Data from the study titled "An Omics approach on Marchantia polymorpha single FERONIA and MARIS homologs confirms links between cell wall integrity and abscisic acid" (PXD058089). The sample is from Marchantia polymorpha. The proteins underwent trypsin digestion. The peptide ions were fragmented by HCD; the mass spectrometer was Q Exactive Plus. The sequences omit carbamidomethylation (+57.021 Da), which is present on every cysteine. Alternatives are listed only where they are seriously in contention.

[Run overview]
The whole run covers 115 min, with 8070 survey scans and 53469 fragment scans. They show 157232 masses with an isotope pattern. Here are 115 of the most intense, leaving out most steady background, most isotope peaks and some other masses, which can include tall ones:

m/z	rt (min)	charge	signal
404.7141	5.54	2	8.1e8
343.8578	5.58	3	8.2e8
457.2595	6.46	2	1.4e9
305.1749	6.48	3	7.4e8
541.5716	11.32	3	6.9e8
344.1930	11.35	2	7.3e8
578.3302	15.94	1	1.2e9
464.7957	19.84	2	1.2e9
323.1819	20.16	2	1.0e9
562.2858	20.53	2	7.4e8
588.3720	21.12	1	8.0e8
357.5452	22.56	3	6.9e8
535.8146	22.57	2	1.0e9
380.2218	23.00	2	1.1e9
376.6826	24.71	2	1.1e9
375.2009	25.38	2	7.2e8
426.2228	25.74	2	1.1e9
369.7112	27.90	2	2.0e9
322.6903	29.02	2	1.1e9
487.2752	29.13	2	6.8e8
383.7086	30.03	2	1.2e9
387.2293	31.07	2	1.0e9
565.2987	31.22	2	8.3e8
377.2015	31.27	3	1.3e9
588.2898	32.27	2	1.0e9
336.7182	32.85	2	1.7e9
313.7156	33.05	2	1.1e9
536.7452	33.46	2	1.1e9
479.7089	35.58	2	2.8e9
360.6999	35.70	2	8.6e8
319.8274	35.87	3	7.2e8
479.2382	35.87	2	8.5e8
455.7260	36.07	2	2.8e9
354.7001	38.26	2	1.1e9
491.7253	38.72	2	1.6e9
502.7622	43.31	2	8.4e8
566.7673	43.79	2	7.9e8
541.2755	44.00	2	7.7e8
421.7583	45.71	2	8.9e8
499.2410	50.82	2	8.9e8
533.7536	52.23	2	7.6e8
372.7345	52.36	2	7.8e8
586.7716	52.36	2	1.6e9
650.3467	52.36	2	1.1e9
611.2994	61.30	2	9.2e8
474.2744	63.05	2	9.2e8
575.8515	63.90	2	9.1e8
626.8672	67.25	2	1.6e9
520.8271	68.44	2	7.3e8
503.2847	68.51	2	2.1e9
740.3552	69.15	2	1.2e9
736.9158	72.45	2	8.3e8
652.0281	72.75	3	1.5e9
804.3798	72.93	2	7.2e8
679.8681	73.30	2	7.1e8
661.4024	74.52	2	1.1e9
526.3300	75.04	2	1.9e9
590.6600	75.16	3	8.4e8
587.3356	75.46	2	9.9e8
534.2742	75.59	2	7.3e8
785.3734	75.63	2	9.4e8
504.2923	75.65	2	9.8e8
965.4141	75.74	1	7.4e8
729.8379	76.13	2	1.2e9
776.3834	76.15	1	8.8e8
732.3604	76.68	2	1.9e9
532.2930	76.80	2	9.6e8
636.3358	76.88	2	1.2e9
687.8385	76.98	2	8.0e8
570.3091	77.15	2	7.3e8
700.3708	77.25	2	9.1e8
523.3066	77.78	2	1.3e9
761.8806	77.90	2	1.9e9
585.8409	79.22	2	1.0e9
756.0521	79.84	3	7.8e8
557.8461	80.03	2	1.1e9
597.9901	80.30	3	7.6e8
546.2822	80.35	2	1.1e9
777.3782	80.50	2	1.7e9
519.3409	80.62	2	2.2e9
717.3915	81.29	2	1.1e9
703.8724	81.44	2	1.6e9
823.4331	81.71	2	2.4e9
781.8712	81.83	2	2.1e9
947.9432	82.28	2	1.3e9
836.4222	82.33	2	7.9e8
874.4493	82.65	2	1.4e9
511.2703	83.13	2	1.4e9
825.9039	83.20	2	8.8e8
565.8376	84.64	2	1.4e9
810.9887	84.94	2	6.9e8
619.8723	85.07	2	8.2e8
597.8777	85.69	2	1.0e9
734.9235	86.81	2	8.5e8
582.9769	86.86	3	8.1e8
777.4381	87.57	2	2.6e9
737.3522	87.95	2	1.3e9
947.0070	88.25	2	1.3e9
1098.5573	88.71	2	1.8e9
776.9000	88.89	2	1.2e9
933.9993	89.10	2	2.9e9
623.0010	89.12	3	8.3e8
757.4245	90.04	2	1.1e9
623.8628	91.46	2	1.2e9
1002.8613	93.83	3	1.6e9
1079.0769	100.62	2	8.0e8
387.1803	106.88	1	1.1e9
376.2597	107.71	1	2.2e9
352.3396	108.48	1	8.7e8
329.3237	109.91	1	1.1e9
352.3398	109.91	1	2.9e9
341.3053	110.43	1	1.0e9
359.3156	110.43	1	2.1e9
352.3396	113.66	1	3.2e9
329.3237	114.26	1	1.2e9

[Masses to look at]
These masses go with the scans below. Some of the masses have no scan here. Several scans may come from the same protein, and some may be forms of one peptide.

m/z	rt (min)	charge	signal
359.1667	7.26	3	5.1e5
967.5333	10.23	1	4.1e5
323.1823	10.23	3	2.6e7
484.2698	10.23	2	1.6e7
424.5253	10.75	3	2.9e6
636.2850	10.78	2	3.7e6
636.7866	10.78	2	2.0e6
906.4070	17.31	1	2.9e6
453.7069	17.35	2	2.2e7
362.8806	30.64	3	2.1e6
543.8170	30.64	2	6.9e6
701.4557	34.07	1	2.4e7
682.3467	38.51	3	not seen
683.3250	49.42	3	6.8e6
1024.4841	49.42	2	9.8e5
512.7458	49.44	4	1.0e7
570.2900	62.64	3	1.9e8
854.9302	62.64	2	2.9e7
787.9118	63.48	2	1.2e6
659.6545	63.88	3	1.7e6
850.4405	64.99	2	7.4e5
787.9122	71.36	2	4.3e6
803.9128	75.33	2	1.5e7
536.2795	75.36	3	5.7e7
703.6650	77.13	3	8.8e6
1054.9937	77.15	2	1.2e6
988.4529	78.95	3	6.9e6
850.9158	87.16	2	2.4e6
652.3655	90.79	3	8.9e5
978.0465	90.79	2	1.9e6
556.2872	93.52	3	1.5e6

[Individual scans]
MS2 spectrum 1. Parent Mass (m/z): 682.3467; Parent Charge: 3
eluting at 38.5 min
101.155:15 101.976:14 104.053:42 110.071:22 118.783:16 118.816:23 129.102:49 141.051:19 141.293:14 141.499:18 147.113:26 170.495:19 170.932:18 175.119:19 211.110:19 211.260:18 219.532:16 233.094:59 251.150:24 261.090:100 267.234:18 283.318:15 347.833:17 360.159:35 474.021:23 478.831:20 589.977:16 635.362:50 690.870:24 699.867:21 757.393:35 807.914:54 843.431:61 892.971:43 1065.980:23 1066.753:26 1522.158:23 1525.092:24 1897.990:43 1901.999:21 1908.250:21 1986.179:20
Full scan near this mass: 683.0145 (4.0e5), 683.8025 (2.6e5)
Annotation:
- 147.113: y1 +K
- 635.362: y11^2+
- 757.393: y13^2+ +DE
- 807.914: y14^2+ +T
- 843.431: y15^2+ +A
- 892.971: y16^2+ +V
- 261.090: b2 +ME
- 360.159: b3 +V
- 129.102: y1-H2O
- 690.870: y12-H2O^2+
- 233.094: a2
- 104.053: immonium M
Match: MEVATDEPNTPIKQDTKK 90%
Source protein: inorganic diphosphatase (AXG93_2210s1200, A0A176VZA4)

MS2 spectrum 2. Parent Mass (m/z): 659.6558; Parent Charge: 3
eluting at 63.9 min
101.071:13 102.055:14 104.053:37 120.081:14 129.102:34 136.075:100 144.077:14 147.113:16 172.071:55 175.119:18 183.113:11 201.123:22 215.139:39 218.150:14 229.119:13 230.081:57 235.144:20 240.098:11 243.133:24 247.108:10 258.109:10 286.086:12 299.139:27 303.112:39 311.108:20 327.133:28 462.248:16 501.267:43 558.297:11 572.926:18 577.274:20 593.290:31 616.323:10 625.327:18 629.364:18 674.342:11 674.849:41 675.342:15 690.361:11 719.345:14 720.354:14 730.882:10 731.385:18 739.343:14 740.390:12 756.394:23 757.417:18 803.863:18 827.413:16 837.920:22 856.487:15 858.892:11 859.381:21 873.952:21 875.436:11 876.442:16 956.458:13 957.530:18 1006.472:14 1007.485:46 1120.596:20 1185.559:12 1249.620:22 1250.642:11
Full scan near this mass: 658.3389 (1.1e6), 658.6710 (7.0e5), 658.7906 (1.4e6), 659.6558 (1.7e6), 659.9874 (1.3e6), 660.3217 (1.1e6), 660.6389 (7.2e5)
Annotation:
- 147.113: y1 +K
- 218.150: y2 +A
- 501.267: y5 +PGE
- 629.364: y6 +K
- 757.417: y7 +Q
- 856.487: y8 +V
- 957.530: y9 +T
- 1120.596: y10 +Y
- 625.327: y11^2+ +E
- 674.849: y12^2+ +V
- 756.394: y13^2+ +Y
- 837.920: y14^2+ +Y
- 172.071: b2 +NG
- 303.112: b3 +M
- 129.102: y1-H2O
- 201.123: y2-NH3
- 740.390: y7-NH3
- 616.323: y11-H2O^2+
- 286.086: b3-NH3
- 144.077: a2
- 229.119: int(VE)
- 240.098: int(GEA-H2O)
- 258.109: int(GEA)
- 299.139: int(YY-CO)
- 327.133: int(YY)
- 101.071: immonium Q
- 102.055: immonium E
- 104.053: immonium M
- 136.075: immonium Y
Match: NGMYYVEYTVQKPGEAK 90%
Source protein: inorganic diphosphatase (AXG93_2210s1200, A0A176VZA4)

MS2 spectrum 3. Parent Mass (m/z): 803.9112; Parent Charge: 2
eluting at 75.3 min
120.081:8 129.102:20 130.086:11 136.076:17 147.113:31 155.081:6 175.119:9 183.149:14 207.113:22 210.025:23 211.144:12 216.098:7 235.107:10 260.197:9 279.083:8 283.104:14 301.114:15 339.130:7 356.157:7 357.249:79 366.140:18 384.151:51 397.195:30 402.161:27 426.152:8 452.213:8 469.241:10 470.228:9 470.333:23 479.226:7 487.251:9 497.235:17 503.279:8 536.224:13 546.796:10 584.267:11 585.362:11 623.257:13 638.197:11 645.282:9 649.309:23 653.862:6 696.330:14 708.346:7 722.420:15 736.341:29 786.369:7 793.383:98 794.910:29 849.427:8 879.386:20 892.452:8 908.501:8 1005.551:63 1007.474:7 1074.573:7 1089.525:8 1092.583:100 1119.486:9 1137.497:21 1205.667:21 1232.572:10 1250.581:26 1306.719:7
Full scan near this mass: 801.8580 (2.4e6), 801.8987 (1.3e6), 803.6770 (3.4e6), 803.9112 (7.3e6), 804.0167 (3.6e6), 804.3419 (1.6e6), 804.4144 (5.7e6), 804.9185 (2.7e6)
Annotation:
- 147.113: y1 +K
- 260.197: y2 +L
- 357.249: y3 +P
- 470.333: y4 +I
- 585.362: y5 +D
- 722.420: y6 +H
- 908.501: y7 +W
- 1005.551: y8 +P
- 503.279: y8^2+
- 1092.583: y9 +S
- 546.796: y9^2+
- 1205.667: y10 +I
- 1306.719: y11 +T
- 653.862: y11^2+
- 301.114: b3 +EGN
- 402.161: b4 +T
- 1137.497: b10
- 1250.581: b11 +I
- 129.102: y1-H2O
- 130.086: y1-NH3
- 1074.573: y9-H2O
- 283.104: b3-H2O
- 384.151: b4-H2O
- 497.235: b5-H2O
- 584.267: b6-H2O
- 1119.486: b10-H2O
- 1232.572: b11-H2O
- 794.910: precursor-H2O^2+
- 183.149: int(IP-CO)
- 211.144: int(IP)
- 216.098: int(NT)
- 536.224: int(PWHD)
- 649.309: int(PWHDI)
Match: EGNTISPWHDIPLK 99%
Source protein: inorganic diphosphatase (AXG93_2210s1200, A0A176VZA4)

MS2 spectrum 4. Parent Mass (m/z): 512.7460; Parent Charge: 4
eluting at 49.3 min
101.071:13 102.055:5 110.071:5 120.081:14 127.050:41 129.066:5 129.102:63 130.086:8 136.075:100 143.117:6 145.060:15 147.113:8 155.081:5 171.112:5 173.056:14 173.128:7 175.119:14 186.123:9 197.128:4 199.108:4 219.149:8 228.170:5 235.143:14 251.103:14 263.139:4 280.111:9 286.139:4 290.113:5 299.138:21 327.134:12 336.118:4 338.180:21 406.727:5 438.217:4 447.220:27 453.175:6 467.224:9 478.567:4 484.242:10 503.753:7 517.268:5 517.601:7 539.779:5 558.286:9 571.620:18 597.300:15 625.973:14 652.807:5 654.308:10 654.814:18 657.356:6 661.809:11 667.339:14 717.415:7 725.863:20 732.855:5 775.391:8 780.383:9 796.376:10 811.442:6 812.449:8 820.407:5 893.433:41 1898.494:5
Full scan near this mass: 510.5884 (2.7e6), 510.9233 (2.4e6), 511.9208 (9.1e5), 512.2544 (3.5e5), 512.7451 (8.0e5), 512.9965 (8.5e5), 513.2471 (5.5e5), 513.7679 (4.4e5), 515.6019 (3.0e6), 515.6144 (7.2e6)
Annotation:
- 175.119: y1 +R
- 338.180: y2 +Y
- 467.224: y3 +E
- 667.339: y5 +SL
- 796.376: y6 +E
- 893.433: y7 +P
- 447.220: y7^2+
- 539.779: y9^2+ +GK
- 597.300: y10^2+ +D
- 661.809: y11^2+ +E
- 725.863: y12^2+ +K
- 484.242: y12^3+
- 775.391: y13^2+ +V
- 517.268: y13^3+
- 571.620: y14^3+ +Y
- 625.973: y15^3+ +Y
- 173.056: b2 +GD
- 336.118: b3 +Y
- 438.217: y7-H2O^2+
- 652.807: y11-H2O^2+
- 145.060: a2
- 186.123: int(GK)
- 228.170: int(VK)
- 235.143: int(YV-CO)
- 263.139: int(YV)
- 299.138: int(YY-CO)
- 327.134: int(YY)
- 102.055: immonium E
- 136.075: immonium Y
- 517.601: y13^3+ M+1
Match: GDYYVKEDGKPESLEYR 99%
Source protein: inorganic diphosphatase (AXG93_2210s1200, A0A176VZA4)

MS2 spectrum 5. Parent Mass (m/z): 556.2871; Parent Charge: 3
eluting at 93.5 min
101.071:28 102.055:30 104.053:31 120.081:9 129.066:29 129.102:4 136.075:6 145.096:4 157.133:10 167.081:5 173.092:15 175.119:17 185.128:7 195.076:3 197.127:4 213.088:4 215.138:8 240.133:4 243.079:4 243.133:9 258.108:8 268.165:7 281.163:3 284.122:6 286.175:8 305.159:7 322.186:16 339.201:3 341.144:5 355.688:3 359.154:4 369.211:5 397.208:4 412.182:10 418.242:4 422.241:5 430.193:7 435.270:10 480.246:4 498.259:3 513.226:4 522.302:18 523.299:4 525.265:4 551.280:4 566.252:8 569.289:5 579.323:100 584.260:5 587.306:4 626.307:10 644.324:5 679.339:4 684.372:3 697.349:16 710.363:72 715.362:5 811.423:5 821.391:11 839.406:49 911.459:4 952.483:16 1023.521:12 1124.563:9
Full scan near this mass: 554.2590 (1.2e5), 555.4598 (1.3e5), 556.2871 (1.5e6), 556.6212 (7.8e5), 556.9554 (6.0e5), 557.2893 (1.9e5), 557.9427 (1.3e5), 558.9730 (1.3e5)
Annotation:
- 175.119: y1 +R
- 322.186: y2 +F
- 435.270: y3 +L
- 522.302: y4 +S
- 579.323: y5 +G
- 710.363: y6 +M
- 355.688: y6^2+
- 839.406: y7 +E
- 952.483: y8 +L
- 1023.521: y9 +A
- 1124.563: y10 +T
- 129.066: b2 +GA
- 258.108: b3 +E
- 359.154: b4 +T
- 430.193: b5 +A
- 644.324: b7 +LT
- 715.362: b8 +A
- 305.159: y2-NH3
- 418.242: y3-NH3
- 281.163: y5-H2O^2+
- 821.391: y7-H2O
- 341.144: b4-H2O
- 412.182: b5-H2O
- 525.265: b6-H2O
- 626.307: b7-H2O
- 697.349: b8-H2O
- 101.071: a2
- 145.096: int(TA-CO)
- 157.133: int(AL-CO)
- 173.092: int(TA)
- 185.128: int(AL)
- 197.127: int(LT-H2O)
- 215.138: int(LT)
- 243.133: int(LE)
- 268.165: int(TAL-H2O)
- 286.175: int(TAL)
- 102.055: immonium E
- 104.053: immonium M
- 120.081: immonium F
Match: GAETALTALEMGSLFR 99%
Source protein: 6,7-dimethyl-8-ribityllumazine synthase (AXG93_3042s1060, A0A176VSP5)

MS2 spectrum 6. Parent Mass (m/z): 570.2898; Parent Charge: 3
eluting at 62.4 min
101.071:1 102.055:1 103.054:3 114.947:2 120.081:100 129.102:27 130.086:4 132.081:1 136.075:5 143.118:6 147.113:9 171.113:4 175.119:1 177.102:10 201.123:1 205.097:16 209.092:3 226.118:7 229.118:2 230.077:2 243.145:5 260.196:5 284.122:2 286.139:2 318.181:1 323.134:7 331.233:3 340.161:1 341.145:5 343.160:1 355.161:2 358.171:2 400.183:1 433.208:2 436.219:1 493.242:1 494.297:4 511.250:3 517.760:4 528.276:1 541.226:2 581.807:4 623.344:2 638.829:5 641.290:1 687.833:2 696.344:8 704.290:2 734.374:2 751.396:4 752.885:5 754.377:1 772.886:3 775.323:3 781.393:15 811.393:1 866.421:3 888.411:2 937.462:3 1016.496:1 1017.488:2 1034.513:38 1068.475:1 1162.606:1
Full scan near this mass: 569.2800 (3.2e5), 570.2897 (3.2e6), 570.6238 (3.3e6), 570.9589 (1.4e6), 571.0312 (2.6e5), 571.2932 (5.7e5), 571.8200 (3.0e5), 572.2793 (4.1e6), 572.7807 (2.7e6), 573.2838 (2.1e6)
Annotation:
- 147.113: y1 +K
- 260.196: y2 +L
- 331.233: y3 +A
- 494.297: y4 +Y
- 623.344: y5 +E
- 751.396: y6 +Q
- 866.421: y7 +D
- 937.462: y8 +A
- 1034.513: y9 +P
- 517.760: y9^2+
- 1162.606: y10 +K
- 581.807: y10^2+
- 638.829: y11^2+ +N
- 696.344: y12^2+ +D
- 752.885: y13^2+ +L
- 781.393: y14^2+ +G
- 205.097: b2 +FG
- 318.181: b3 +L
- 433.208: b4 +D
- 129.102: y1-H2O
- 130.086: y1-NH3
- 734.374: y6-NH3
- 1016.496: y9-H2O
- 1017.488: y9-NH3
- 687.833: y12-NH3^2+
- 177.102: a2
- 143.118: int(GL-CO)
- 171.113: int(GL)
- 201.123: int(LD-CO)
- 229.118: int(LD)
- 230.077: int(DN)
- 243.145: int(NK)
- 284.122: int(PAD)
- 286.139: int(GLD)
- 343.160: int(LDN)
- 358.171: int(DNK)
- 400.183: int(GLDN)
- 541.226: int(PADQE)
- 704.290: int(PADQEY)
- 101.071: immonium Q
- 102.055: immonium E
- 120.081: immonium F
- 136.075: immonium Y
Match: FGLDNKPADQEYALK 99%
Source protein: inorganic diphosphatase (AXG93_2210s1200, A0A176VZA4)

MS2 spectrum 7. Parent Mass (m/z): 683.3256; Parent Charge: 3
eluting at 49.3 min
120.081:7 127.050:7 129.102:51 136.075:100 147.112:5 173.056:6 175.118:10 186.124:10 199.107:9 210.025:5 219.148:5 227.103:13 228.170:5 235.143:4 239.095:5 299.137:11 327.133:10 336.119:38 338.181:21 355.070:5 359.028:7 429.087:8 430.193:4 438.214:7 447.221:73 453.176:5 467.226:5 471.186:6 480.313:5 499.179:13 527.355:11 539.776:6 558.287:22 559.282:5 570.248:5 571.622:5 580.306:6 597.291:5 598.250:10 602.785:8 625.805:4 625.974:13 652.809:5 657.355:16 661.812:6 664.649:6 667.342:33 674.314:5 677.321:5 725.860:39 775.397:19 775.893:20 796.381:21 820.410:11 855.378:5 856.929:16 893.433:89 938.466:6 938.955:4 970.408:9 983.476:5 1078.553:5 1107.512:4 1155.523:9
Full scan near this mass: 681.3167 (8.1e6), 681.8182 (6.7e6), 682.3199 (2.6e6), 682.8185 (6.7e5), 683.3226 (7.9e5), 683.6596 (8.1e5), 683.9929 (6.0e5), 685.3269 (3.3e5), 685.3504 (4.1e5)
The same neutral mass as scan 4, in a different charge state and at about the same time. Shared peaks include scan 4's y7^2+, y9^2+, y10^2+, y11^2+, y12^2+, y13^2+, y14^3+ and y15^3+.
Annotation:
- 175.118: y1 +R
- 338.181: y2 +Y
- 467.226: y3 +E
- 580.306: y4 +L
- 667.342: y5 +S
- 796.381: y6 +E
- 893.433: y7 +P
- 447.221: y7^2+
- 1078.553: y9 +GK
- 539.776: y9^2+
- 597.291: y10^2+ +D
- 661.812: y11^2+ +E
- 725.860: y12^2+ +K
- 775.397: y13^2+ +V
- 856.929: y14^2+ +Y
- 571.622: y14^3+
- 938.466: y15^2+ +Y
- 625.974: y15^3+
- 173.056: b2 +GD
- 336.119: b3 +Y
- 499.179: b4 +Y
- 598.250: b5 +V
- 855.378: b7 +KE
- 970.408: b8 +D
- 1155.523: b10 +GK
- 438.214: y7-H2O^2+
- 652.809: y11-H2O^2+
- 471.186: a4
- 677.321: precursor-H2O^3+
- 186.124: int(GK)
- 199.107: int(PE-CO)
- 227.103: int(PE)
- 228.170: int(VK)
- 299.137: int(YY-CO)
- 327.133: int(YY)
- 430.193: int(KEDG)
- 136.075: immonium Y
- 775.893: y13^2+ M+1
Match: GDYYVKEDGKPESLEYR 99%
Source protein: inorganic diphosphatase (AXG93_2210s1200, A0A176VZA4)

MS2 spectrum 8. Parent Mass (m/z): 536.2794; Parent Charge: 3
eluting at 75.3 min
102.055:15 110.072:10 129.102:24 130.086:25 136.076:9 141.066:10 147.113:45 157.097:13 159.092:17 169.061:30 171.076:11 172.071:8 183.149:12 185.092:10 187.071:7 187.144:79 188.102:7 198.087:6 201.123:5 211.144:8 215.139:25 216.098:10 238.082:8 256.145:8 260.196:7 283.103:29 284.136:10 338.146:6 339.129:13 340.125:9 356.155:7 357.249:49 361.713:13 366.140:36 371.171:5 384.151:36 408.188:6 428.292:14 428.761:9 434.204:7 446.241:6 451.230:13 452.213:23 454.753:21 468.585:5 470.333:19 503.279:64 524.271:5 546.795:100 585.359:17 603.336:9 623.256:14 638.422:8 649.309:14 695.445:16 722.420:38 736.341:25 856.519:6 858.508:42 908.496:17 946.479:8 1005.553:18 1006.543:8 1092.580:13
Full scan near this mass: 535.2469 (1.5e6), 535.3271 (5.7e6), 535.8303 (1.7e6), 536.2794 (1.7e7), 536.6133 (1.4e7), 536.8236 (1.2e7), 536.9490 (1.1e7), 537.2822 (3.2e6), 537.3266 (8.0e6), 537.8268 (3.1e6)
The same neutral mass as scan 3, in a different charge state and at about the same time. The peaks in common include scan 3's y4, y5, y6, y7, y8, y8^2+, y9 and y9^2+.
Annotation:
- 147.113: y1 +K
- 260.196: y2 +L
- 357.249: y3 +P
- 470.333: y4 +I
- 585.359: y5 +D
- 722.420: y6 +H
- 361.713: y6^2+
- 908.496: y7 +W
- 454.753: y7^2+
- 1005.553: y8 +P
- 503.279: y8^2+
- 1092.580: y9 +S
- 546.795: y9^2+
- 603.336: y10^2+ +I
- 187.071: b2 +EG
- 129.102: y1-H2O
- 130.086: y1-NH3
- 446.241: y7-NH3^2+
- 169.061: b2-H2O
- 283.103: b3-H2O
- 384.151: b4-H2O
- 102.055: a1
- 157.097: int(SP-CO)
- 172.071: int(GN)
- 183.149: int(IP-CO)
- 185.092: int(SP)
- 187.144: int(TI-CO)
- 188.102: int(NT-CO)
- 198.087: int(NT-H2O)
- 201.123: int(IS)
- 211.144: int(IP)
- 215.139: int(TI)
- 216.098: int(NT)
- 371.171: int(SPW)
- 649.309: int(PWHDI)
- 110.072: immonium H
- 159.092: immonium W
Match: EGNTISPWHDIPLK 99%
Source protein: inorganic diphosphatase (AXG93_2210s1200, A0A176VZA4)

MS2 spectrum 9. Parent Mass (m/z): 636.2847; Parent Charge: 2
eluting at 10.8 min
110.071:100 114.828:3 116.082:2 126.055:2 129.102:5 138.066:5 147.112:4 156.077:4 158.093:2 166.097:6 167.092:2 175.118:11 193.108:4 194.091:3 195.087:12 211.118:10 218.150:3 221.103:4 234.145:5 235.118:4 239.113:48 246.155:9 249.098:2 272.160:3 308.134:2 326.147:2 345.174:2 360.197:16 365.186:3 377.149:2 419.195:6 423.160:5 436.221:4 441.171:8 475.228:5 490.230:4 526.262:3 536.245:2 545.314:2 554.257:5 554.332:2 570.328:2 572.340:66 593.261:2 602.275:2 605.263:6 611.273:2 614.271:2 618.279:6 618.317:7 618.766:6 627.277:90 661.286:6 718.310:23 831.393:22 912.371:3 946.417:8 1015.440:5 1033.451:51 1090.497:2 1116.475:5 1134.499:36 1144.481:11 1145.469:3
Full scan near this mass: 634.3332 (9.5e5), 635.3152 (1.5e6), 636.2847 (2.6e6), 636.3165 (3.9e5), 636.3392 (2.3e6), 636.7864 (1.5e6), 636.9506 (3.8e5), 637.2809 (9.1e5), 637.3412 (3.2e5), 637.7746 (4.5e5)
Annotation:
- 175.118: y1 +R
- 246.155: y2 +A
- 360.197: y3 +N
- 475.228: y4 +D
- 661.286: y6 +GE
- 718.310: y7 +G
- 831.393: y8 +L
- 946.417: y9 +D
- 1033.451: y10 +S
- 1134.499: y11 +T
- 239.113: b2 +HT
- 326.147: b3 +S
- 441.171: b4 +D
- 554.257: b5 +L
- 611.273: b6 +G
- 912.371: b9 +GED
- 158.093: y1-NH3
- 1015.440: y10-H2O
- 1116.475: y11-H2O
- 221.103: b2-H2O
- 308.134: b3-H2O
- 423.160: b4-H2O
- 536.245: b5-H2O
- 593.261: b6-H2O
- 211.118: a2
- 526.262: a5
- 627.277: precursor-H2O^2+
- 110.071: immonium H
Match: HTSDLGGEDNAR 99%
Source protein: tRNA (guanine-N(7)-)-methyltransferase non-catalytic subunit (AXG93_2956s1310, A0A176WB24)

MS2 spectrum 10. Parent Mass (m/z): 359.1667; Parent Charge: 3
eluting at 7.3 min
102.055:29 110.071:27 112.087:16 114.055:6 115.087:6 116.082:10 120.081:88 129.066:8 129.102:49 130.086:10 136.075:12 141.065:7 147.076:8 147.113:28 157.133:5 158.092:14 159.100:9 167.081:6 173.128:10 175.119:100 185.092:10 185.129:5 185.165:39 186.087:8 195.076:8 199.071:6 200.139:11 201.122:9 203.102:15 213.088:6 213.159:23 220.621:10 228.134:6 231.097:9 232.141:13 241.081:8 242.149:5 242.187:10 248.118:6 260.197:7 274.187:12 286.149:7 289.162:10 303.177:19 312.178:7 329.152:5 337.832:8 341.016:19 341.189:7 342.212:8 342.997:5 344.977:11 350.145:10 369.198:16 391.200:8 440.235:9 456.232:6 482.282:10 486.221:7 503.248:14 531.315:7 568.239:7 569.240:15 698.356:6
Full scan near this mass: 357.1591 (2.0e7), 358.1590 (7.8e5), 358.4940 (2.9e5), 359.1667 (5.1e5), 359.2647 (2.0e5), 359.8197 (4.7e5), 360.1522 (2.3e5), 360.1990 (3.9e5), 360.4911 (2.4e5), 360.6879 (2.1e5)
Annotation:
- 175.119: y1 +R
- 232.141: y2 +G
- 369.198: y3 +H
- 482.282: y4 +I
- 698.356: y6 +SE
- 231.097: b2 +TE
- 158.092: y1-NH3
- 213.088: b2-H2O
- 203.102: a2
- 337.832: precursor-CH4SO^3+
- 102.055: immonium E
- 110.071: immonium H
- 112.087: immonium R-NH3
Match: TEM(ox)SEIHGR 85%
Source protein: Ergosterol biosynthetic protein 28 (Mp_1g13220, A0AAF6APN4)

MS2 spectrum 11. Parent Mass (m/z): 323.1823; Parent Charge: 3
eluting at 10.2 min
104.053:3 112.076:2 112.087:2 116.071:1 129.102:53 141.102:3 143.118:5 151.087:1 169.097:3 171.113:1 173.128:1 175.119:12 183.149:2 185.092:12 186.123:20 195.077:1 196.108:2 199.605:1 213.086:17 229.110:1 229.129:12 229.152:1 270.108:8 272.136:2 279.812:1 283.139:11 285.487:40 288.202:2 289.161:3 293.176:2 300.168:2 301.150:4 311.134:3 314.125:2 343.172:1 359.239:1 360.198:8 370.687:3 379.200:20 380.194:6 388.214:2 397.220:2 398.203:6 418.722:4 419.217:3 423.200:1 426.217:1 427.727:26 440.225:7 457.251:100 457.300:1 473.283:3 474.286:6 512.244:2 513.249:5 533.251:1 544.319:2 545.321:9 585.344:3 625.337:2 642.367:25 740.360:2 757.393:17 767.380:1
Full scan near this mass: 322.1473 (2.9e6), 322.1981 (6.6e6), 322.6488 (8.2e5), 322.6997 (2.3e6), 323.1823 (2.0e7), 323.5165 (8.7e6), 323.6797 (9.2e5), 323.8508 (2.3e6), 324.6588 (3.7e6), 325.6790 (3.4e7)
Annotation:
- 175.119: y1 +R
- 289.161: y2 +N
- 360.198: y3 +A
- 457.251: y4 +P
- 229.129: y4^2+
- 585.344: y5 +K
- 293.176: y5^2+
- 642.367: y6 +G
- 757.393: y7 +D
- 379.200: y7^2+
- 427.727: y8^2+ +P
- 285.487: y8^3+
- 272.136: y2-NH3
- 343.172: y3-NH3
- 440.225: y4-NH3
- 625.337: y6-NH3
- 740.360: y7-NH3
- 370.687: y7-NH3^2+
- 418.722: y8-H2O^2+
- 419.217: y8-NH3^2+
- 183.149: a2
- 141.102: int(PA-CO)
- 169.097: int(PA)
- 185.092: int(PD-CO)
- 186.123: int(GK)
- 213.086: int(PD)
- 270.108: int(PDG)
- 283.139: int(PAN)
- 301.150: int(DGK)
- 398.203: int(PDGK)
- 112.087: immonium R-NH3
Match: IPDGKPANR 99%
Source protein: inorganic diphosphatase (AXG93_2210s1200, A0A176VZA4)

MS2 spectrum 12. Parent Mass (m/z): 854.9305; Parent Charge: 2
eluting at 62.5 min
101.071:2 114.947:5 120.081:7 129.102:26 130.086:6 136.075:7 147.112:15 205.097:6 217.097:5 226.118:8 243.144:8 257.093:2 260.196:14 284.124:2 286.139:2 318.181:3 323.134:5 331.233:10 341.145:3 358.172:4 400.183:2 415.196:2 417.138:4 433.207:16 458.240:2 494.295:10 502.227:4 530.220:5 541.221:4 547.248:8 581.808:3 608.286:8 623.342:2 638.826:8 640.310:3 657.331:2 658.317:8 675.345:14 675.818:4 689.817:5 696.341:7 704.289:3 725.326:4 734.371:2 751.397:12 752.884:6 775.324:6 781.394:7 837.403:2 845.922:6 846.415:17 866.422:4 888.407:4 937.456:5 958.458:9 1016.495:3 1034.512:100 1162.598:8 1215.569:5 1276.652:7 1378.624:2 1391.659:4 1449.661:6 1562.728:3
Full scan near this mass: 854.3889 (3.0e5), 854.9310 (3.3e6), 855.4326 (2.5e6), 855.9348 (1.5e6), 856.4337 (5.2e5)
The same neutral mass as scan 6, in a different charge state and at about the same time. The peaks in common include scan 6's y8, y9, y10, y10^2+, y11^2+, y12^2+, y13^2+ and y14^2+.
Annotation:
- 147.112: y1 +K
- 260.196: y2 +L
- 331.233: y3 +A
- 494.295: y4 +Y
- 623.342: y5 +E
- 751.397: y6 +Q
- 866.422: y7 +D
- 937.456: y8 +A
- 1034.512: y9 +P
- 1162.598: y10 +K
- 581.808: y10^2+
- 1276.652: y11 +N
- 638.826: y11^2+
- 696.341: y12^2+ +D
- 752.884: y13^2+ +L
- 781.394: y14^2+ +G
- 205.097: b2 +FG
- 318.181: b3 +L
- 433.207: b4 +D
- 547.248: b5 +N
- 675.345: b6 +K
- 958.458: b9 +PAD
- 1215.569: b11 +QE
- 608.286: b11^2+
- 1378.624: b12 +Y
- 689.817: b12^2+
- 1449.661: b13 +A
- 725.326: b13^2+
- 1562.728: b14 +L
- 129.102: y1-H2O
- 130.086: y1-NH3
- 734.371: y6-NH3
- 1016.495: y9-H2O
- 415.196: b4-H2O
- 530.220: b5-NH3
- 657.331: b6-H2O
- 658.317: b6-NH3
- 845.922: precursor-H2O^2+
- 846.415: precursor-NH3^2+
- 243.144: int(NK)
- 284.124: int(PAD)
- 286.139: int(GLD)
- 358.172: int(DNK)
- 400.183: int(GLDN)
- 541.221: int(PADQE)
- 704.289: int(PADQEY)
- 101.071: immonium Q
- 120.081: immonium F
- 136.075: immonium Y
Match: FGLDNKPADQEYALK 99%
Source protein: inorganic diphosphatase (AXG93_2210s1200, A0A176VZA4)

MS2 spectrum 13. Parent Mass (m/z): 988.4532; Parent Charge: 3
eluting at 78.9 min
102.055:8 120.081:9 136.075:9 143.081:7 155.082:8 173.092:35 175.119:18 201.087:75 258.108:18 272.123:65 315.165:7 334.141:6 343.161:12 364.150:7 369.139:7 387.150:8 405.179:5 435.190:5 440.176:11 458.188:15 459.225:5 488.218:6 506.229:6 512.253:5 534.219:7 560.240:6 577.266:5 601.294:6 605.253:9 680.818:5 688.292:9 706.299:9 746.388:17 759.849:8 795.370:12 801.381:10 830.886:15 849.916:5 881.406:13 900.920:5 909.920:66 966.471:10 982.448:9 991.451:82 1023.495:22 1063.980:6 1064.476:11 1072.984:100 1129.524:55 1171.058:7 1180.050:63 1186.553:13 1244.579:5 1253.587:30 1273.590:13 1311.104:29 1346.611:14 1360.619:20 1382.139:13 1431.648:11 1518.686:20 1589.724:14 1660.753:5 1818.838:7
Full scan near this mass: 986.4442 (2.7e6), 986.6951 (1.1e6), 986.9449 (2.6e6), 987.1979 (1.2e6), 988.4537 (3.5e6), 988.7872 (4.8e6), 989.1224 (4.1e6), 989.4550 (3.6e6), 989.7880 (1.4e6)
Annotation:
- 175.119: y1 +R
- 746.388: y7
- 966.471: y9 +GY
- 1023.495: y10 +G
- 512.253: y10^2+
- 1186.553: y11 +Y
- 1273.590: y12 +S
- 1360.619: y13 +S
- 680.818: y13^2+
- 1431.648: y14 +A
- 1518.686: y15 +S
- 759.849: y15^2+
- 1589.724: y16 +A
- 795.370: y16^2+
- 1660.753: y17 +A
- 830.886: y17^2+
- 881.406: y18^2+ +T
- 1818.838: y19 +G
- 909.920: y19^2+
- 991.451: y20^2+ +Y
- 1072.984: y21^2+ +Y
- 1129.524: y22^2+ +L
- 1180.050: y23^2+ +T
- 1253.587: y24^2+ +F
- 1311.104: y25^2+ +D
- 1346.611: y26^2+ +A
- 1382.139: y27^2+ +A
- 201.087: b2 +AE
- 272.123: b3 +A
- 343.161: b4 +A
- 458.188: b5 +D
- 605.253: b6 +F
- 706.299: b7 +T
- 982.448: b9 +LY
- 900.920: y19-H2O^2+
- 1063.980: y21-H2O^2+
- 1064.476: y21-NH3^2+
- 1244.579: y24-H2O^2+
- 440.176: b5-H2O
- 688.292: b7-H2O
- 801.381: b8-H2O
- 173.092: a2
- 315.165: a4
- 143.081: int(AA)
- 258.108: int(AAD)
- 334.141: int(ADF)
- 364.150: int(DFT)
- 387.150: int(EAAD)
- 405.179: int(AADF)
- 435.190: int(ADFT)
- 102.055: immonium E
- 120.081: immonium F
- 136.075: immonium Y
Match: AEAADFTLYYGTAASASSYGGYGGNTNKR 99%
Source protein: PsbP C-terminal domain-containing protein (AXG93_1823s1040, A0A176VY28)

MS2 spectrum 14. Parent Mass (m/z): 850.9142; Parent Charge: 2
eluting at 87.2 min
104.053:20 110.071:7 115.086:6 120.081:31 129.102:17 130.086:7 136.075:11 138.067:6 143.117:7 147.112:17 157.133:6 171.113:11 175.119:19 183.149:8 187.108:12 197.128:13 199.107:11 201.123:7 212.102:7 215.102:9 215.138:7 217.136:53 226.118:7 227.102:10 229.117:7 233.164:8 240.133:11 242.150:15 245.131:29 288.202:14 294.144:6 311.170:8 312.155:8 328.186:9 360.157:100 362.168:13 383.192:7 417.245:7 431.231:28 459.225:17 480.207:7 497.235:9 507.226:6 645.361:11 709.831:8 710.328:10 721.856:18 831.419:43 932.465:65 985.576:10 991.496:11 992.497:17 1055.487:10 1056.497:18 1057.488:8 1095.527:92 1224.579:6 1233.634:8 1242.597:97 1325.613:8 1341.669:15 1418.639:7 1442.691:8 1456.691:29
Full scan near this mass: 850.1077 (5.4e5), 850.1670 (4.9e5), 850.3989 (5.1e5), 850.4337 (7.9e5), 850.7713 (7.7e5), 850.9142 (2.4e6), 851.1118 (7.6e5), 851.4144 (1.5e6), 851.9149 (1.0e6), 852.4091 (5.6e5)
Annotation:
- 175.119: y1 +R
- 288.202: y2 +L
- 417.245: y3 +E
- 645.361: y5 +VE
- 831.419: y7 +GE
- 932.465: y8 +T
- 1095.527: y9 +Y
- 1242.597: y10 +F
- 1341.669: y11 +V
- 1456.691: y12 +D
- 245.131: b2 +ML
- 360.157: b3 +D
- 459.225: b4 +V
- 1224.579: y10-H2O
- 217.136: a2
- 431.231: a4
- 187.108: int(DV-CO)
- 201.123: int(LD-CO)
- 215.102: int(DV)
- 229.117: int(LD)
- 328.186: int(LDV)
- 362.168: int(DVF)
- 104.053: immonium M
- 120.081: immonium F
- 136.075: immonium Y
Match: MLDVFYTGEVEELR 99%
Source protein: tRNA (guanine-N(7)-)-methyltransferase non-catalytic subunit (AXG93_2956s1310, A0A176WB24)

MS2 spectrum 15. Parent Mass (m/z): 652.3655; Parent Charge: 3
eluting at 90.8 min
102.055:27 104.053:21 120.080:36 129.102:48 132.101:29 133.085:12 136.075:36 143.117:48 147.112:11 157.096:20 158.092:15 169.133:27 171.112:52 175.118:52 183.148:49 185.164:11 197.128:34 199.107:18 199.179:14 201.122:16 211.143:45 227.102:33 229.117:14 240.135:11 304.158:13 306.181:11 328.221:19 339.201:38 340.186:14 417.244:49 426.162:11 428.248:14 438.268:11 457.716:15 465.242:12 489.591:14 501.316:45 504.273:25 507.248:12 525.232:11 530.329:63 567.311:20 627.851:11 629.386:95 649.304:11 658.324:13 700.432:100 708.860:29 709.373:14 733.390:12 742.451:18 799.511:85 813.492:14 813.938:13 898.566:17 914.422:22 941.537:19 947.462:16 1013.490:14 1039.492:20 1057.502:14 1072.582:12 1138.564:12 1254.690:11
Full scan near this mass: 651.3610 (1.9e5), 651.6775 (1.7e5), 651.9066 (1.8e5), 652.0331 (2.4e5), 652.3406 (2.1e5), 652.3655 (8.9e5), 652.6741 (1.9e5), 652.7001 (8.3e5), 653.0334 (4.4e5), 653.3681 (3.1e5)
Annotation:
- 175.118: y1 +R
- 304.158: y2 +E
- 417.244: y3 +I
- 530.329: y4 +L
- 629.386: y5 +V
- 700.432: y6 +A
- 799.511: y7 +V
- 898.566: y8 +V
- 1254.690: y12
- 627.851: y12^2+
- 171.112: b2 +AV
- 428.248: b5 +SGL
- 1057.502: b12
- 158.092: y1-NH3
- 240.135: b3-H2O
- 1039.492: b12-H2O
- 1138.564: b13-H2O
- 143.117: a2
- 201.122: int(LS)
- 102.055: immonium E
Match: AVSGLSVSPDGSVVAVLIER 99%
Source protein: tRNA (guanine-N(7)-)-methyltransferase non-catalytic subunit (AXG93_2956s1310, A0A176WB24)

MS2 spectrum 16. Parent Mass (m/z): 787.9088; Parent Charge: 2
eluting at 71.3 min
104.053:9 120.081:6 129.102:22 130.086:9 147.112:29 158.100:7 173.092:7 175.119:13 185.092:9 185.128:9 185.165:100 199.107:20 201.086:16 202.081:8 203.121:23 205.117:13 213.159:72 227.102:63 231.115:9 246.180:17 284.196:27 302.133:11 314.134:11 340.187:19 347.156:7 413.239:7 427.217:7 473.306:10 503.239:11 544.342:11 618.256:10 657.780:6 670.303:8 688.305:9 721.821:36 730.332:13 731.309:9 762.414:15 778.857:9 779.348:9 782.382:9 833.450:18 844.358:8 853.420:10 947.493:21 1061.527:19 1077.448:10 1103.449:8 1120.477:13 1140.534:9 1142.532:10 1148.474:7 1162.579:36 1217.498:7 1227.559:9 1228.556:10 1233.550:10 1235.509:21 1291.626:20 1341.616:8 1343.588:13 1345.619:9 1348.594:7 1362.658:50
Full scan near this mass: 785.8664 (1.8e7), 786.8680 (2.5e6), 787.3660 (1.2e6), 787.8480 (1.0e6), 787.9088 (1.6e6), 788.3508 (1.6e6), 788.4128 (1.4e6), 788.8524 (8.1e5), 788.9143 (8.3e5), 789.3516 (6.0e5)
Annotation:
- 147.112: y1 +K
- 246.180: y2 +V
- 473.306: y4 +NL
- 544.342: y5 +A
- 762.414: y6 +W(diox)
- 833.450: y7 +A
- 947.493: y8 +N
- 1061.527: y9 +N
- 1162.579: y10 +T
- 1291.626: y11 +E
- 1362.658: y12 +A
- 213.159: b2 +VI
- 284.196: b3 +A
- 413.239: b4 +E
- 129.102: y1-H2O
- 130.086: y1-NH3
- 1345.619: y12-NH3
- 185.165: a2
- 173.092: int(AE-CO)
- 185.128: int(IA)
- 201.086: int(AE)
- 302.133: int(AET)
Match: VIAETNNAW(diox)ANLVK 90%
Source protein: inorganic diphosphatase (AXG93_2210s1200, A0A176VZA4)

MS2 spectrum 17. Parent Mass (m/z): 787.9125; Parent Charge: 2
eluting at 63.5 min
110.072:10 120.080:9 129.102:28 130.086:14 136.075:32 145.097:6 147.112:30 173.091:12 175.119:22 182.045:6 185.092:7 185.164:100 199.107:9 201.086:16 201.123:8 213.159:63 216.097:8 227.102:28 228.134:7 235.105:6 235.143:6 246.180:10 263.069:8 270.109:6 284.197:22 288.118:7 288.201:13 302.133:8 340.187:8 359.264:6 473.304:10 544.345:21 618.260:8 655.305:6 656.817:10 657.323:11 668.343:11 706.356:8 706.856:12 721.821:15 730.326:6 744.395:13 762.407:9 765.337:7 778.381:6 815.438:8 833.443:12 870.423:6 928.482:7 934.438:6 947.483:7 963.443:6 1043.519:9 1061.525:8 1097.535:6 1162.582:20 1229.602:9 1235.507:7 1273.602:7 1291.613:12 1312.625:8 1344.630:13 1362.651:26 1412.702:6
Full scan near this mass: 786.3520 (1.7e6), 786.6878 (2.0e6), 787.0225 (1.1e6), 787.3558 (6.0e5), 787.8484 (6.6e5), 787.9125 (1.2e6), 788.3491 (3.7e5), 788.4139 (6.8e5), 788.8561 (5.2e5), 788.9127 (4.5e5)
Same precursor as scan 16, but 8 min earlier. Shared peaks include scan 16's y5, y6, y7, y8, y9, y10, y11 and y12.
Annotation:
- 147.112: y1 +K
- 246.180: y2 +V
- 359.264: y3 +L
- 473.304: y4 +N
- 544.345: y5 +A
- 762.407: y6 +W(diox)
- 833.443: y7 +A
- 947.483: y8 +N
- 1061.525: y9 +N
- 1162.582: y10 +T
- 1291.613: y11 +E
- 1362.651: y12 +A
- 213.159: b2 +VI
- 284.197: b3 +A
- 129.102: y1-H2O
- 130.086: y1-NH3
- 1273.602: y11-H2O
- 1344.630: y12-H2O
- 1312.625: b12-NH3
- 185.164: a2
- 173.091: int(AE-CO)
- 201.086: int(AE)
- 216.097: int(TN)
- 228.134: int(NL)
- 302.133: int(AET)
Match: VIAETNNAW(diox)ANLVK 90%
Source protein: inorganic diphosphatase (AXG93_2210s1200, A0A176VZA4)

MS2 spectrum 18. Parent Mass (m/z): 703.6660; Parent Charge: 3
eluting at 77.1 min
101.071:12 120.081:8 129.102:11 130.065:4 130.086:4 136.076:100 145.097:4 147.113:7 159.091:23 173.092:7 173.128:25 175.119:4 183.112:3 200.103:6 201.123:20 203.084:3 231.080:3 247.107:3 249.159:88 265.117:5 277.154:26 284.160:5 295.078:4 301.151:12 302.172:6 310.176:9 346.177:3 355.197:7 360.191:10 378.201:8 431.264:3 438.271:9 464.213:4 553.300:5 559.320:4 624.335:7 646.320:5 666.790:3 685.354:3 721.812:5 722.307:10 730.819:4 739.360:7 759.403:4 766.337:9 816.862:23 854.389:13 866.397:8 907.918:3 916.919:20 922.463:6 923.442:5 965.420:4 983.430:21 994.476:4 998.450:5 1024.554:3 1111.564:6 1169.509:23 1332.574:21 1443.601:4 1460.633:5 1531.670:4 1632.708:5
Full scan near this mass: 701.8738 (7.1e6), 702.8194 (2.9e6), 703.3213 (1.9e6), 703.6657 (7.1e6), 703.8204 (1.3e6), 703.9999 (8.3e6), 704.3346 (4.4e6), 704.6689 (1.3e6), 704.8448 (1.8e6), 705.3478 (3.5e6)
Annotation:
- 147.113: y1 +K
- 310.176: y2 +Y
- 438.271: y3 +K
- 553.300: y4 +D
- 624.335: y5 +A
- 739.360: y6 +D
- 854.389: y7 +D
- 983.430: y8 +E
- 1169.509: y9 +W
- 1332.574: y10 +Y
- 666.790: y10^2+
- 1460.633: y11 +Q
- 730.819: y11^2+
- 1531.670: y12 +A
- 766.337: y12^2+
- 1632.708: y13 +T
- 816.862: y13^2+
- 866.397: y14^2+ +V
- 916.919: y15^2+ +T
- 998.450: y16^2+ +Y
- 277.154: b2 +LY
- 378.201: b3 +T
- 129.102: y1-H2O
- 130.086: y1-NH3
- 965.420: y8-H2O
- 1443.601: y11-NH3
- 721.812: y11-H2O^2+
- 722.307: y11-NH3^2+
- 907.918: y15-H2O^2+
- 360.191: b3-H2O
- 759.403: b7-H2O
- 922.463: b8-H2O
- 923.442: b8-NH3
- 249.159: a2
- 145.097: int(TA-CO)
- 173.092: int(TA)
- 173.128: int(TV-CO)
- 183.112: int(TV-H2O)
- 200.103: int(AQ)
- 201.123: int(TV)
- 247.107: int(YT-H2O)
- 265.117: int(YT)
- 284.160: int(TVT-H2O)
- 301.151: int(TAQ)
- 302.172: int(TVT)
- 464.213: int(TAQY)
- 101.071: immonium Q
- 136.076: immonium Y
- 159.091: immonium W
Match: LYTVTAQYWEDDADKYK 99%
Source protein: inorganic diphosphatase (AXG93_2210s1200, A0A176VZA4)

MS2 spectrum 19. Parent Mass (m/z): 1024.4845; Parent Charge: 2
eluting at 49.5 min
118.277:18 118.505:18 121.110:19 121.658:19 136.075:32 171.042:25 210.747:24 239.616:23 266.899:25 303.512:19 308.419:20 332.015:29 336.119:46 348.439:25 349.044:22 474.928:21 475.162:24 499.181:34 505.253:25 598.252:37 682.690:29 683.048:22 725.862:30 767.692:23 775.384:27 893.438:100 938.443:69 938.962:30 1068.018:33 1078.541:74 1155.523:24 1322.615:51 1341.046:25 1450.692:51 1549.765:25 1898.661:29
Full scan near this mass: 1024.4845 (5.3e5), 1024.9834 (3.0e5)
The same neutral mass as scan 4, in a different charge state and at about the same time. Recurring here: scan 4's b3, y7, y12^2+ and y13^2+.
Annotation:
- 893.438: y7
- 1078.541: y9 +GK
- 1322.615: y11 +ED
- 1450.692: y12 +K
- 725.862: y12^2+
- 1549.765: y13 +V
- 775.384: y13^2+
- 938.443: y15^2+ +YY
- 336.119: b3 +GDY
- 499.181: b4 +Y
- 598.252: b5 +V
- 1155.523: b10
- 136.075: immonium Y
Match: GDYYVKEDGKPESLEYR 90%
Source protein: inorganic diphosphatase (AXG93_2210s1200, A0A176VZA4)

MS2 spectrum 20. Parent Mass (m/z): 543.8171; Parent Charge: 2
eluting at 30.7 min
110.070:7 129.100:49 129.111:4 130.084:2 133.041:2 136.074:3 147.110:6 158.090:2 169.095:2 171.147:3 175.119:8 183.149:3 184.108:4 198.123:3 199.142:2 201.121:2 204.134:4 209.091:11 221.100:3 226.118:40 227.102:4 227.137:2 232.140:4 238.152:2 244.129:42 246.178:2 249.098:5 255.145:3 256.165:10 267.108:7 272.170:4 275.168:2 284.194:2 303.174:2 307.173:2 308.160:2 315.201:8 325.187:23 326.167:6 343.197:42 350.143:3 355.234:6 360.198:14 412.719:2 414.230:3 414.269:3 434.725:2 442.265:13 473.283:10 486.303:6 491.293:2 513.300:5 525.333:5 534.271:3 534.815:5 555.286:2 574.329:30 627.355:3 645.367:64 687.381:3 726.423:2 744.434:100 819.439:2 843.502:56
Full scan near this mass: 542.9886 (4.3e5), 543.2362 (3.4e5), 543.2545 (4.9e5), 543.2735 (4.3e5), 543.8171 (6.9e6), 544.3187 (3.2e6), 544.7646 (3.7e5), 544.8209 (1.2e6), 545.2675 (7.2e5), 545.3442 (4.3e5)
Annotation:
- 175.119: y1 +R
- 232.140: y2 +G
- 303.174: y3 +A
- 360.198: y4 +G
- 473.283: y5 +I
- 574.329: y6 +T
- 645.367: y7 +A
- 744.434: y8 +V
- 843.502: y9 +V
- 486.303: y10^2+ +K
- 244.129: b2 +DK
- 343.197: b3 +V
- 442.265: b4 +V
- 513.300: b5 +A
- 158.090: y1-NH3
- 627.355: y7-H2O
- 726.423: y8-H2O
- 226.118: b2-H2O
- 227.102: b2-NH3
- 325.187: b3-H2O
- 326.167: b3-NH3
- 315.201: a3
- 414.269: a4
- 534.815: precursor-H2O^2+
- 199.142: int(VV)
Match: DKVVATIGAGR 99%
Source protein: Formate dehydrogenase, mitochondrial (Mp_3g14970, A0AAF6B0Y0)

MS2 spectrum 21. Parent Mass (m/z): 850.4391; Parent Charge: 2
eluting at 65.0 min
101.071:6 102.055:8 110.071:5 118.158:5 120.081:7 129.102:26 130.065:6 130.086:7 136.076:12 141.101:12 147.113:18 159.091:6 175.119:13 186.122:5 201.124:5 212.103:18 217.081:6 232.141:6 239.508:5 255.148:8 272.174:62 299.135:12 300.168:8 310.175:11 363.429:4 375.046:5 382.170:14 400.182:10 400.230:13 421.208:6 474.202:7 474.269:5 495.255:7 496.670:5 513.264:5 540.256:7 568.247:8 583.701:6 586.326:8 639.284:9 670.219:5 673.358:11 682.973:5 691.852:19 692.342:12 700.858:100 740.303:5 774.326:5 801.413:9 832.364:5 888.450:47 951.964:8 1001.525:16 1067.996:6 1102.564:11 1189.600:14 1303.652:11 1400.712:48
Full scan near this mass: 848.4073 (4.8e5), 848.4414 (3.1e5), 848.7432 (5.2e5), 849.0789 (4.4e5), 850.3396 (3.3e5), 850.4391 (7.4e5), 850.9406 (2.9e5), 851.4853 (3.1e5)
Annotation:
- 175.119: y1 +R
- 272.174: y2 +P
- 400.230: y3 +Q
- 586.326: y5 +SV
- 673.358: y6 +S
- 801.413: y7 +Q
- 888.450: y8 +S
- 1001.525: y9 +I
- 1102.564: y10 +T
- 1189.600: y11 +S
- 1303.652: y12 +N
- 1400.712: y13 +P
- 700.858: y13^2+
- 300.168: b2 +WI
- 255.148: y2-NH3
- 691.852: y13-H2O^2+
- 692.342: y13-NH3^2+
- 201.124: int(IS)
- 212.103: int(PN)
- 299.135: int(PNS)
- 400.182: int(PNST)
- 513.264: int(PNSTI)
- 101.071: immonium Q
- 159.091: immonium W
Match: WIPNSTISQSSVQPR 99%
Source protein: 6,7-dimethyl-8-ribityllumazine synthase (AXG93_3042s1060, A0A176VSP5)

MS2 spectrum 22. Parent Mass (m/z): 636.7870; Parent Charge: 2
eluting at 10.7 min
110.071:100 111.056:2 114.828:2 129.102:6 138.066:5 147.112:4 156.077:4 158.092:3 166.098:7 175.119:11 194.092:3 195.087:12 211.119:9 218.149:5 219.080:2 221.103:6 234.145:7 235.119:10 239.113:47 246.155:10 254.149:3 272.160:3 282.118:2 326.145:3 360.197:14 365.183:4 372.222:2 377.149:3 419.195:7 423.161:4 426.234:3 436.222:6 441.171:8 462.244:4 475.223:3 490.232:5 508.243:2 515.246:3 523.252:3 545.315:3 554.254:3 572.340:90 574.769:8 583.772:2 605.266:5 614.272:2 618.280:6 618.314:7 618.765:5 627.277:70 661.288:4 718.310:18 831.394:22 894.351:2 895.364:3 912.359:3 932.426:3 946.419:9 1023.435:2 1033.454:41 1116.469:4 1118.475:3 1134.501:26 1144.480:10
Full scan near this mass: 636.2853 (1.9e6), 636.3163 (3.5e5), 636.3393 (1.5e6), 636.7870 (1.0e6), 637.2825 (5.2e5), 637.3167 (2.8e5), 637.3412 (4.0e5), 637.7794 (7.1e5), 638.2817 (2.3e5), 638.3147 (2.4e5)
Annotation:
- 175.119: y1 +R
- 246.155: y2 +A
- 360.197: y3 +N
- 475.223: y4 +D
- 661.288: y6 +GE
- 718.310: y7 +G
- 831.394: y8 +L
- 946.419: y9 +D
- 1033.454: y10 +S
- 1134.501: y11 +T
- 239.113: b2 +HT
- 326.145: b3 +S
- 441.171: b4 +D
- 554.254: b5 +L
- 912.359: b9
- 158.092: y1-NH3
- 221.103: b2-H2O
- 423.161: b4-H2O
- 894.351: b9-H2O
- 211.119: a2
- 627.277: precursor-H2O^2+
- 110.071: immonium H
Match: HTSDLGGEDNAR at M+1 99%
Source protein: tRNA (guanine-N(7)-)-methyltransferase non-catalytic subunit (AXG93_2956s1310, A0A176WB24)

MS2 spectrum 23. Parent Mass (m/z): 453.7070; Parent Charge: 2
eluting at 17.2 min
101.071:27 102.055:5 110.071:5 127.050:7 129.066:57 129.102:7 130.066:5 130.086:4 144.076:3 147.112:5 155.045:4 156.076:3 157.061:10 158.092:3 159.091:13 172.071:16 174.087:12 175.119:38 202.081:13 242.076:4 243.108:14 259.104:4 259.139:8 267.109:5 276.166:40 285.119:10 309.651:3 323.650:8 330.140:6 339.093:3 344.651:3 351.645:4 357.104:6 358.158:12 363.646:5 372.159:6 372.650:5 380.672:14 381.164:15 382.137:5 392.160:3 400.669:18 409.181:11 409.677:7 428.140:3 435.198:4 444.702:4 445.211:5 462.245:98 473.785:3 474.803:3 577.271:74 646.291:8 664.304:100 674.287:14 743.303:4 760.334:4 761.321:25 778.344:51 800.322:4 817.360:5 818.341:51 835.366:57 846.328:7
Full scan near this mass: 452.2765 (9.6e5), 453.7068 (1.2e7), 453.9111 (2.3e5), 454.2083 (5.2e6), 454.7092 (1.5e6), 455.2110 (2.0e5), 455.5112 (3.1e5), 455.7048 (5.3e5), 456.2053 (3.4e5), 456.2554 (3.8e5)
Annotation:
- 175.119: y1 +R
- 276.166: y2 +T
- 462.245: y3 +W
- 577.271: y4 +D
- 664.304: y5 +S
- 778.344: y6 +N
- 835.366: y7 +G
- 129.066: b2 +AG
- 243.108: b3 +N
- 330.140: b4 +S
- 158.092: y1-NH3
- 259.139: y2-NH3
- 646.291: y5-H2O
- 323.650: y5-H2O^2+
- 760.334: y6-H2O
- 761.321: y6-NH3
- 380.672: y6-H2O^2+
- 381.164: y6-NH3^2+
- 817.360: y7-H2O
- 818.341: y7-NH3
- 409.181: y7-H2O^2+
- 409.677: y7-NH3^2+
- 428.140: b5-NH3
- 101.071: a2
- 444.702: precursor-H2O^2+
- 144.076: int(GN-CO)
- 172.071: int(GN)
- 174.087: int(NS-CO)
- 202.081: int(NS)
- 259.104: int(GNS)
- 159.091: immonium W
Match: AGNSDWTR 99%
Source protein: PsbP C-terminal domain-containing protein (AXG93_1823s1040, A0A176VY28)

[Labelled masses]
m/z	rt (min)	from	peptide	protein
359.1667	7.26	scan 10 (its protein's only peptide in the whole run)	TEM(ox)SEIHGR	Ergosterol biosynthetic protein 28 (A0AAF6APN4) (rests on one peptide)
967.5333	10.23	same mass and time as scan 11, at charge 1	IPDGKPANR	inorganic diphosphatase (A0A176VZA4)
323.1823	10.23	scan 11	IPDGKPANR	inorganic diphosphatase (A0A176VZA4)
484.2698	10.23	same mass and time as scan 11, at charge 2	IPDGKPANR	inorganic diphosphatase (A0A176VZA4)
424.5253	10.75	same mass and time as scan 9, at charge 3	HTSDLGGEDNAR	tRNA (guanine-N(7)-)-methyltransferase non-catalytic subunit (A0A176WB24)
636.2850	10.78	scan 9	HTSDLGGEDNAR	tRNA (guanine-N(7)-)-methyltransferase non-catalytic subunit (A0A176WB24)
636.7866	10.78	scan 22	HTSDLGGEDNAR at M+1	tRNA (guanine-N(7)-)-methyltransferase non-catalytic subunit (A0A176WB24)
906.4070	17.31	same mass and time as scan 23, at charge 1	AGNSDWTR	PsbP C-terminal domain-containing protein (A0A176VY28)
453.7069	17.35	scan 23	AGNSDWTR	PsbP C-terminal domain-containing protein (A0A176VY28)
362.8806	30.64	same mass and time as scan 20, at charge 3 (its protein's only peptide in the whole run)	DKVVATIGAGR	Formate dehydrogenase, mitochondrial (A0AAF6B0Y0) (rests on one peptide)
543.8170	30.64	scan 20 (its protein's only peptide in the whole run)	DKVVATIGAGR	Formate dehydrogenase, mitochondrial (A0AAF6B0Y0) (rests on one peptide)
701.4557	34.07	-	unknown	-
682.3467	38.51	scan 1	MEVATDEPNTPIKQDTKK	inorganic diphosphatase (A0A176VZA4)
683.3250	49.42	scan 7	GDYYVKEDGKPESLEYR	inorganic diphosphatase (A0A176VZA4)
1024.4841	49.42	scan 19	GDYYVKEDGKPESLEYR	inorganic diphosphatase (A0A176VZA4)
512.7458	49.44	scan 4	GDYYVKEDGKPESLEYR	inorganic diphosphatase (A0A176VZA4)
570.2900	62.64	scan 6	FGLDNKPADQEYALK	inorganic diphosphatase (A0A176VZA4)
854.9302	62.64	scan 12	FGLDNKPADQEYALK	inorganic diphosphatase (A0A176VZA4)
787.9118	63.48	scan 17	VIAETNNAW(diox)ANLVK	inorganic diphosphatase (A0A176VZA4)
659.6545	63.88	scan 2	NGMYYVEYTVQKPGEAK	inorganic diphosphatase (A0A176VZA4)
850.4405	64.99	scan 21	WIPNSTISQSSVQPR	6,7-dimethyl-8-ribityllumazine synthase (A0A176VSP5)
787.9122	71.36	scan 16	VIAETNNAW(diox)ANLVK	inorganic diphosphatase (A0A176VZA4)
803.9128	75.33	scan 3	EGNTISPWHDIPLK	inorganic diphosphatase (A0A176VZA4)
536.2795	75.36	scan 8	EGNTISPWHDIPLK	inorganic diphosphatase (A0A176VZA4)
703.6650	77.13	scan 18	LYTVTAQYWEDDADKYK	inorganic diphosphatase (A0A176VZA4)
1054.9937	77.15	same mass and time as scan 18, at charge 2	LYTVTAQYWEDDADKYK	inorganic diphosphatase (A0A176VZA4)
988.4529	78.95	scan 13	AEAADFTLYYGTAASASSYGGYGGNTNKR	PsbP C-terminal domain-containing protein (A0A176VY28)
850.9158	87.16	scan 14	MLDVFYTGEVEELR	tRNA (guanine-N(7)-)-methyltransferase non-catalytic subunit (A0A176WB24)
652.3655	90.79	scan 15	AVSGLSVSPDGSVVAVLIER	tRNA (guanine-N(7)-)-methyltransferase non-catalytic subunit (A0A176WB24)
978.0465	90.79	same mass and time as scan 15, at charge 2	AVSGLSVSPDGSVVAVLIER	tRNA (guanine-N(7)-)-methyltransferase non-catalytic subunit (A0A176WB24)
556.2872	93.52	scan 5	GAETALTALEMGSLFR	6,7-dimethyl-8-ribityllumazine synthase (A0A176VSP5)

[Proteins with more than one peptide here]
- Scans 1, 2, 3, 4, 6, 7, 8, 11, 12, 16, 17, 18 and 19: 8 peptides of inorganic diphosphatase (AXG93_2210s1200, A0A176VZA4). These scans cover residues 230-246, 264-280, 512-528, 535-548, 568-585 and 701-738 of its 749 residues.
- Scans 5 and 21: 2 peptides of 6,7-dimethyl-8-ribityllumazine synthase (AXG93_3042s1060, A0A176VSP5). These scans cover residues 55-69 and 207-222 of its 231 residues.
- Scans 9, 14, 15 and 22: 3 peptides of tRNA (guanine-N(7)-)-methyltransferase non-catalytic subunit (AXG93_2956s1310, A0A176WB24). These scans cover residues 279-292, 303-322 and 409-420 of its 496 residues.
- Scans 13 and 23: 2 peptides of PsbP C-terminal domain-containing protein (AXG93_1823s1040, A0A176VY28). These scans cover residues 139-167 and 291-298 of its 327 residues.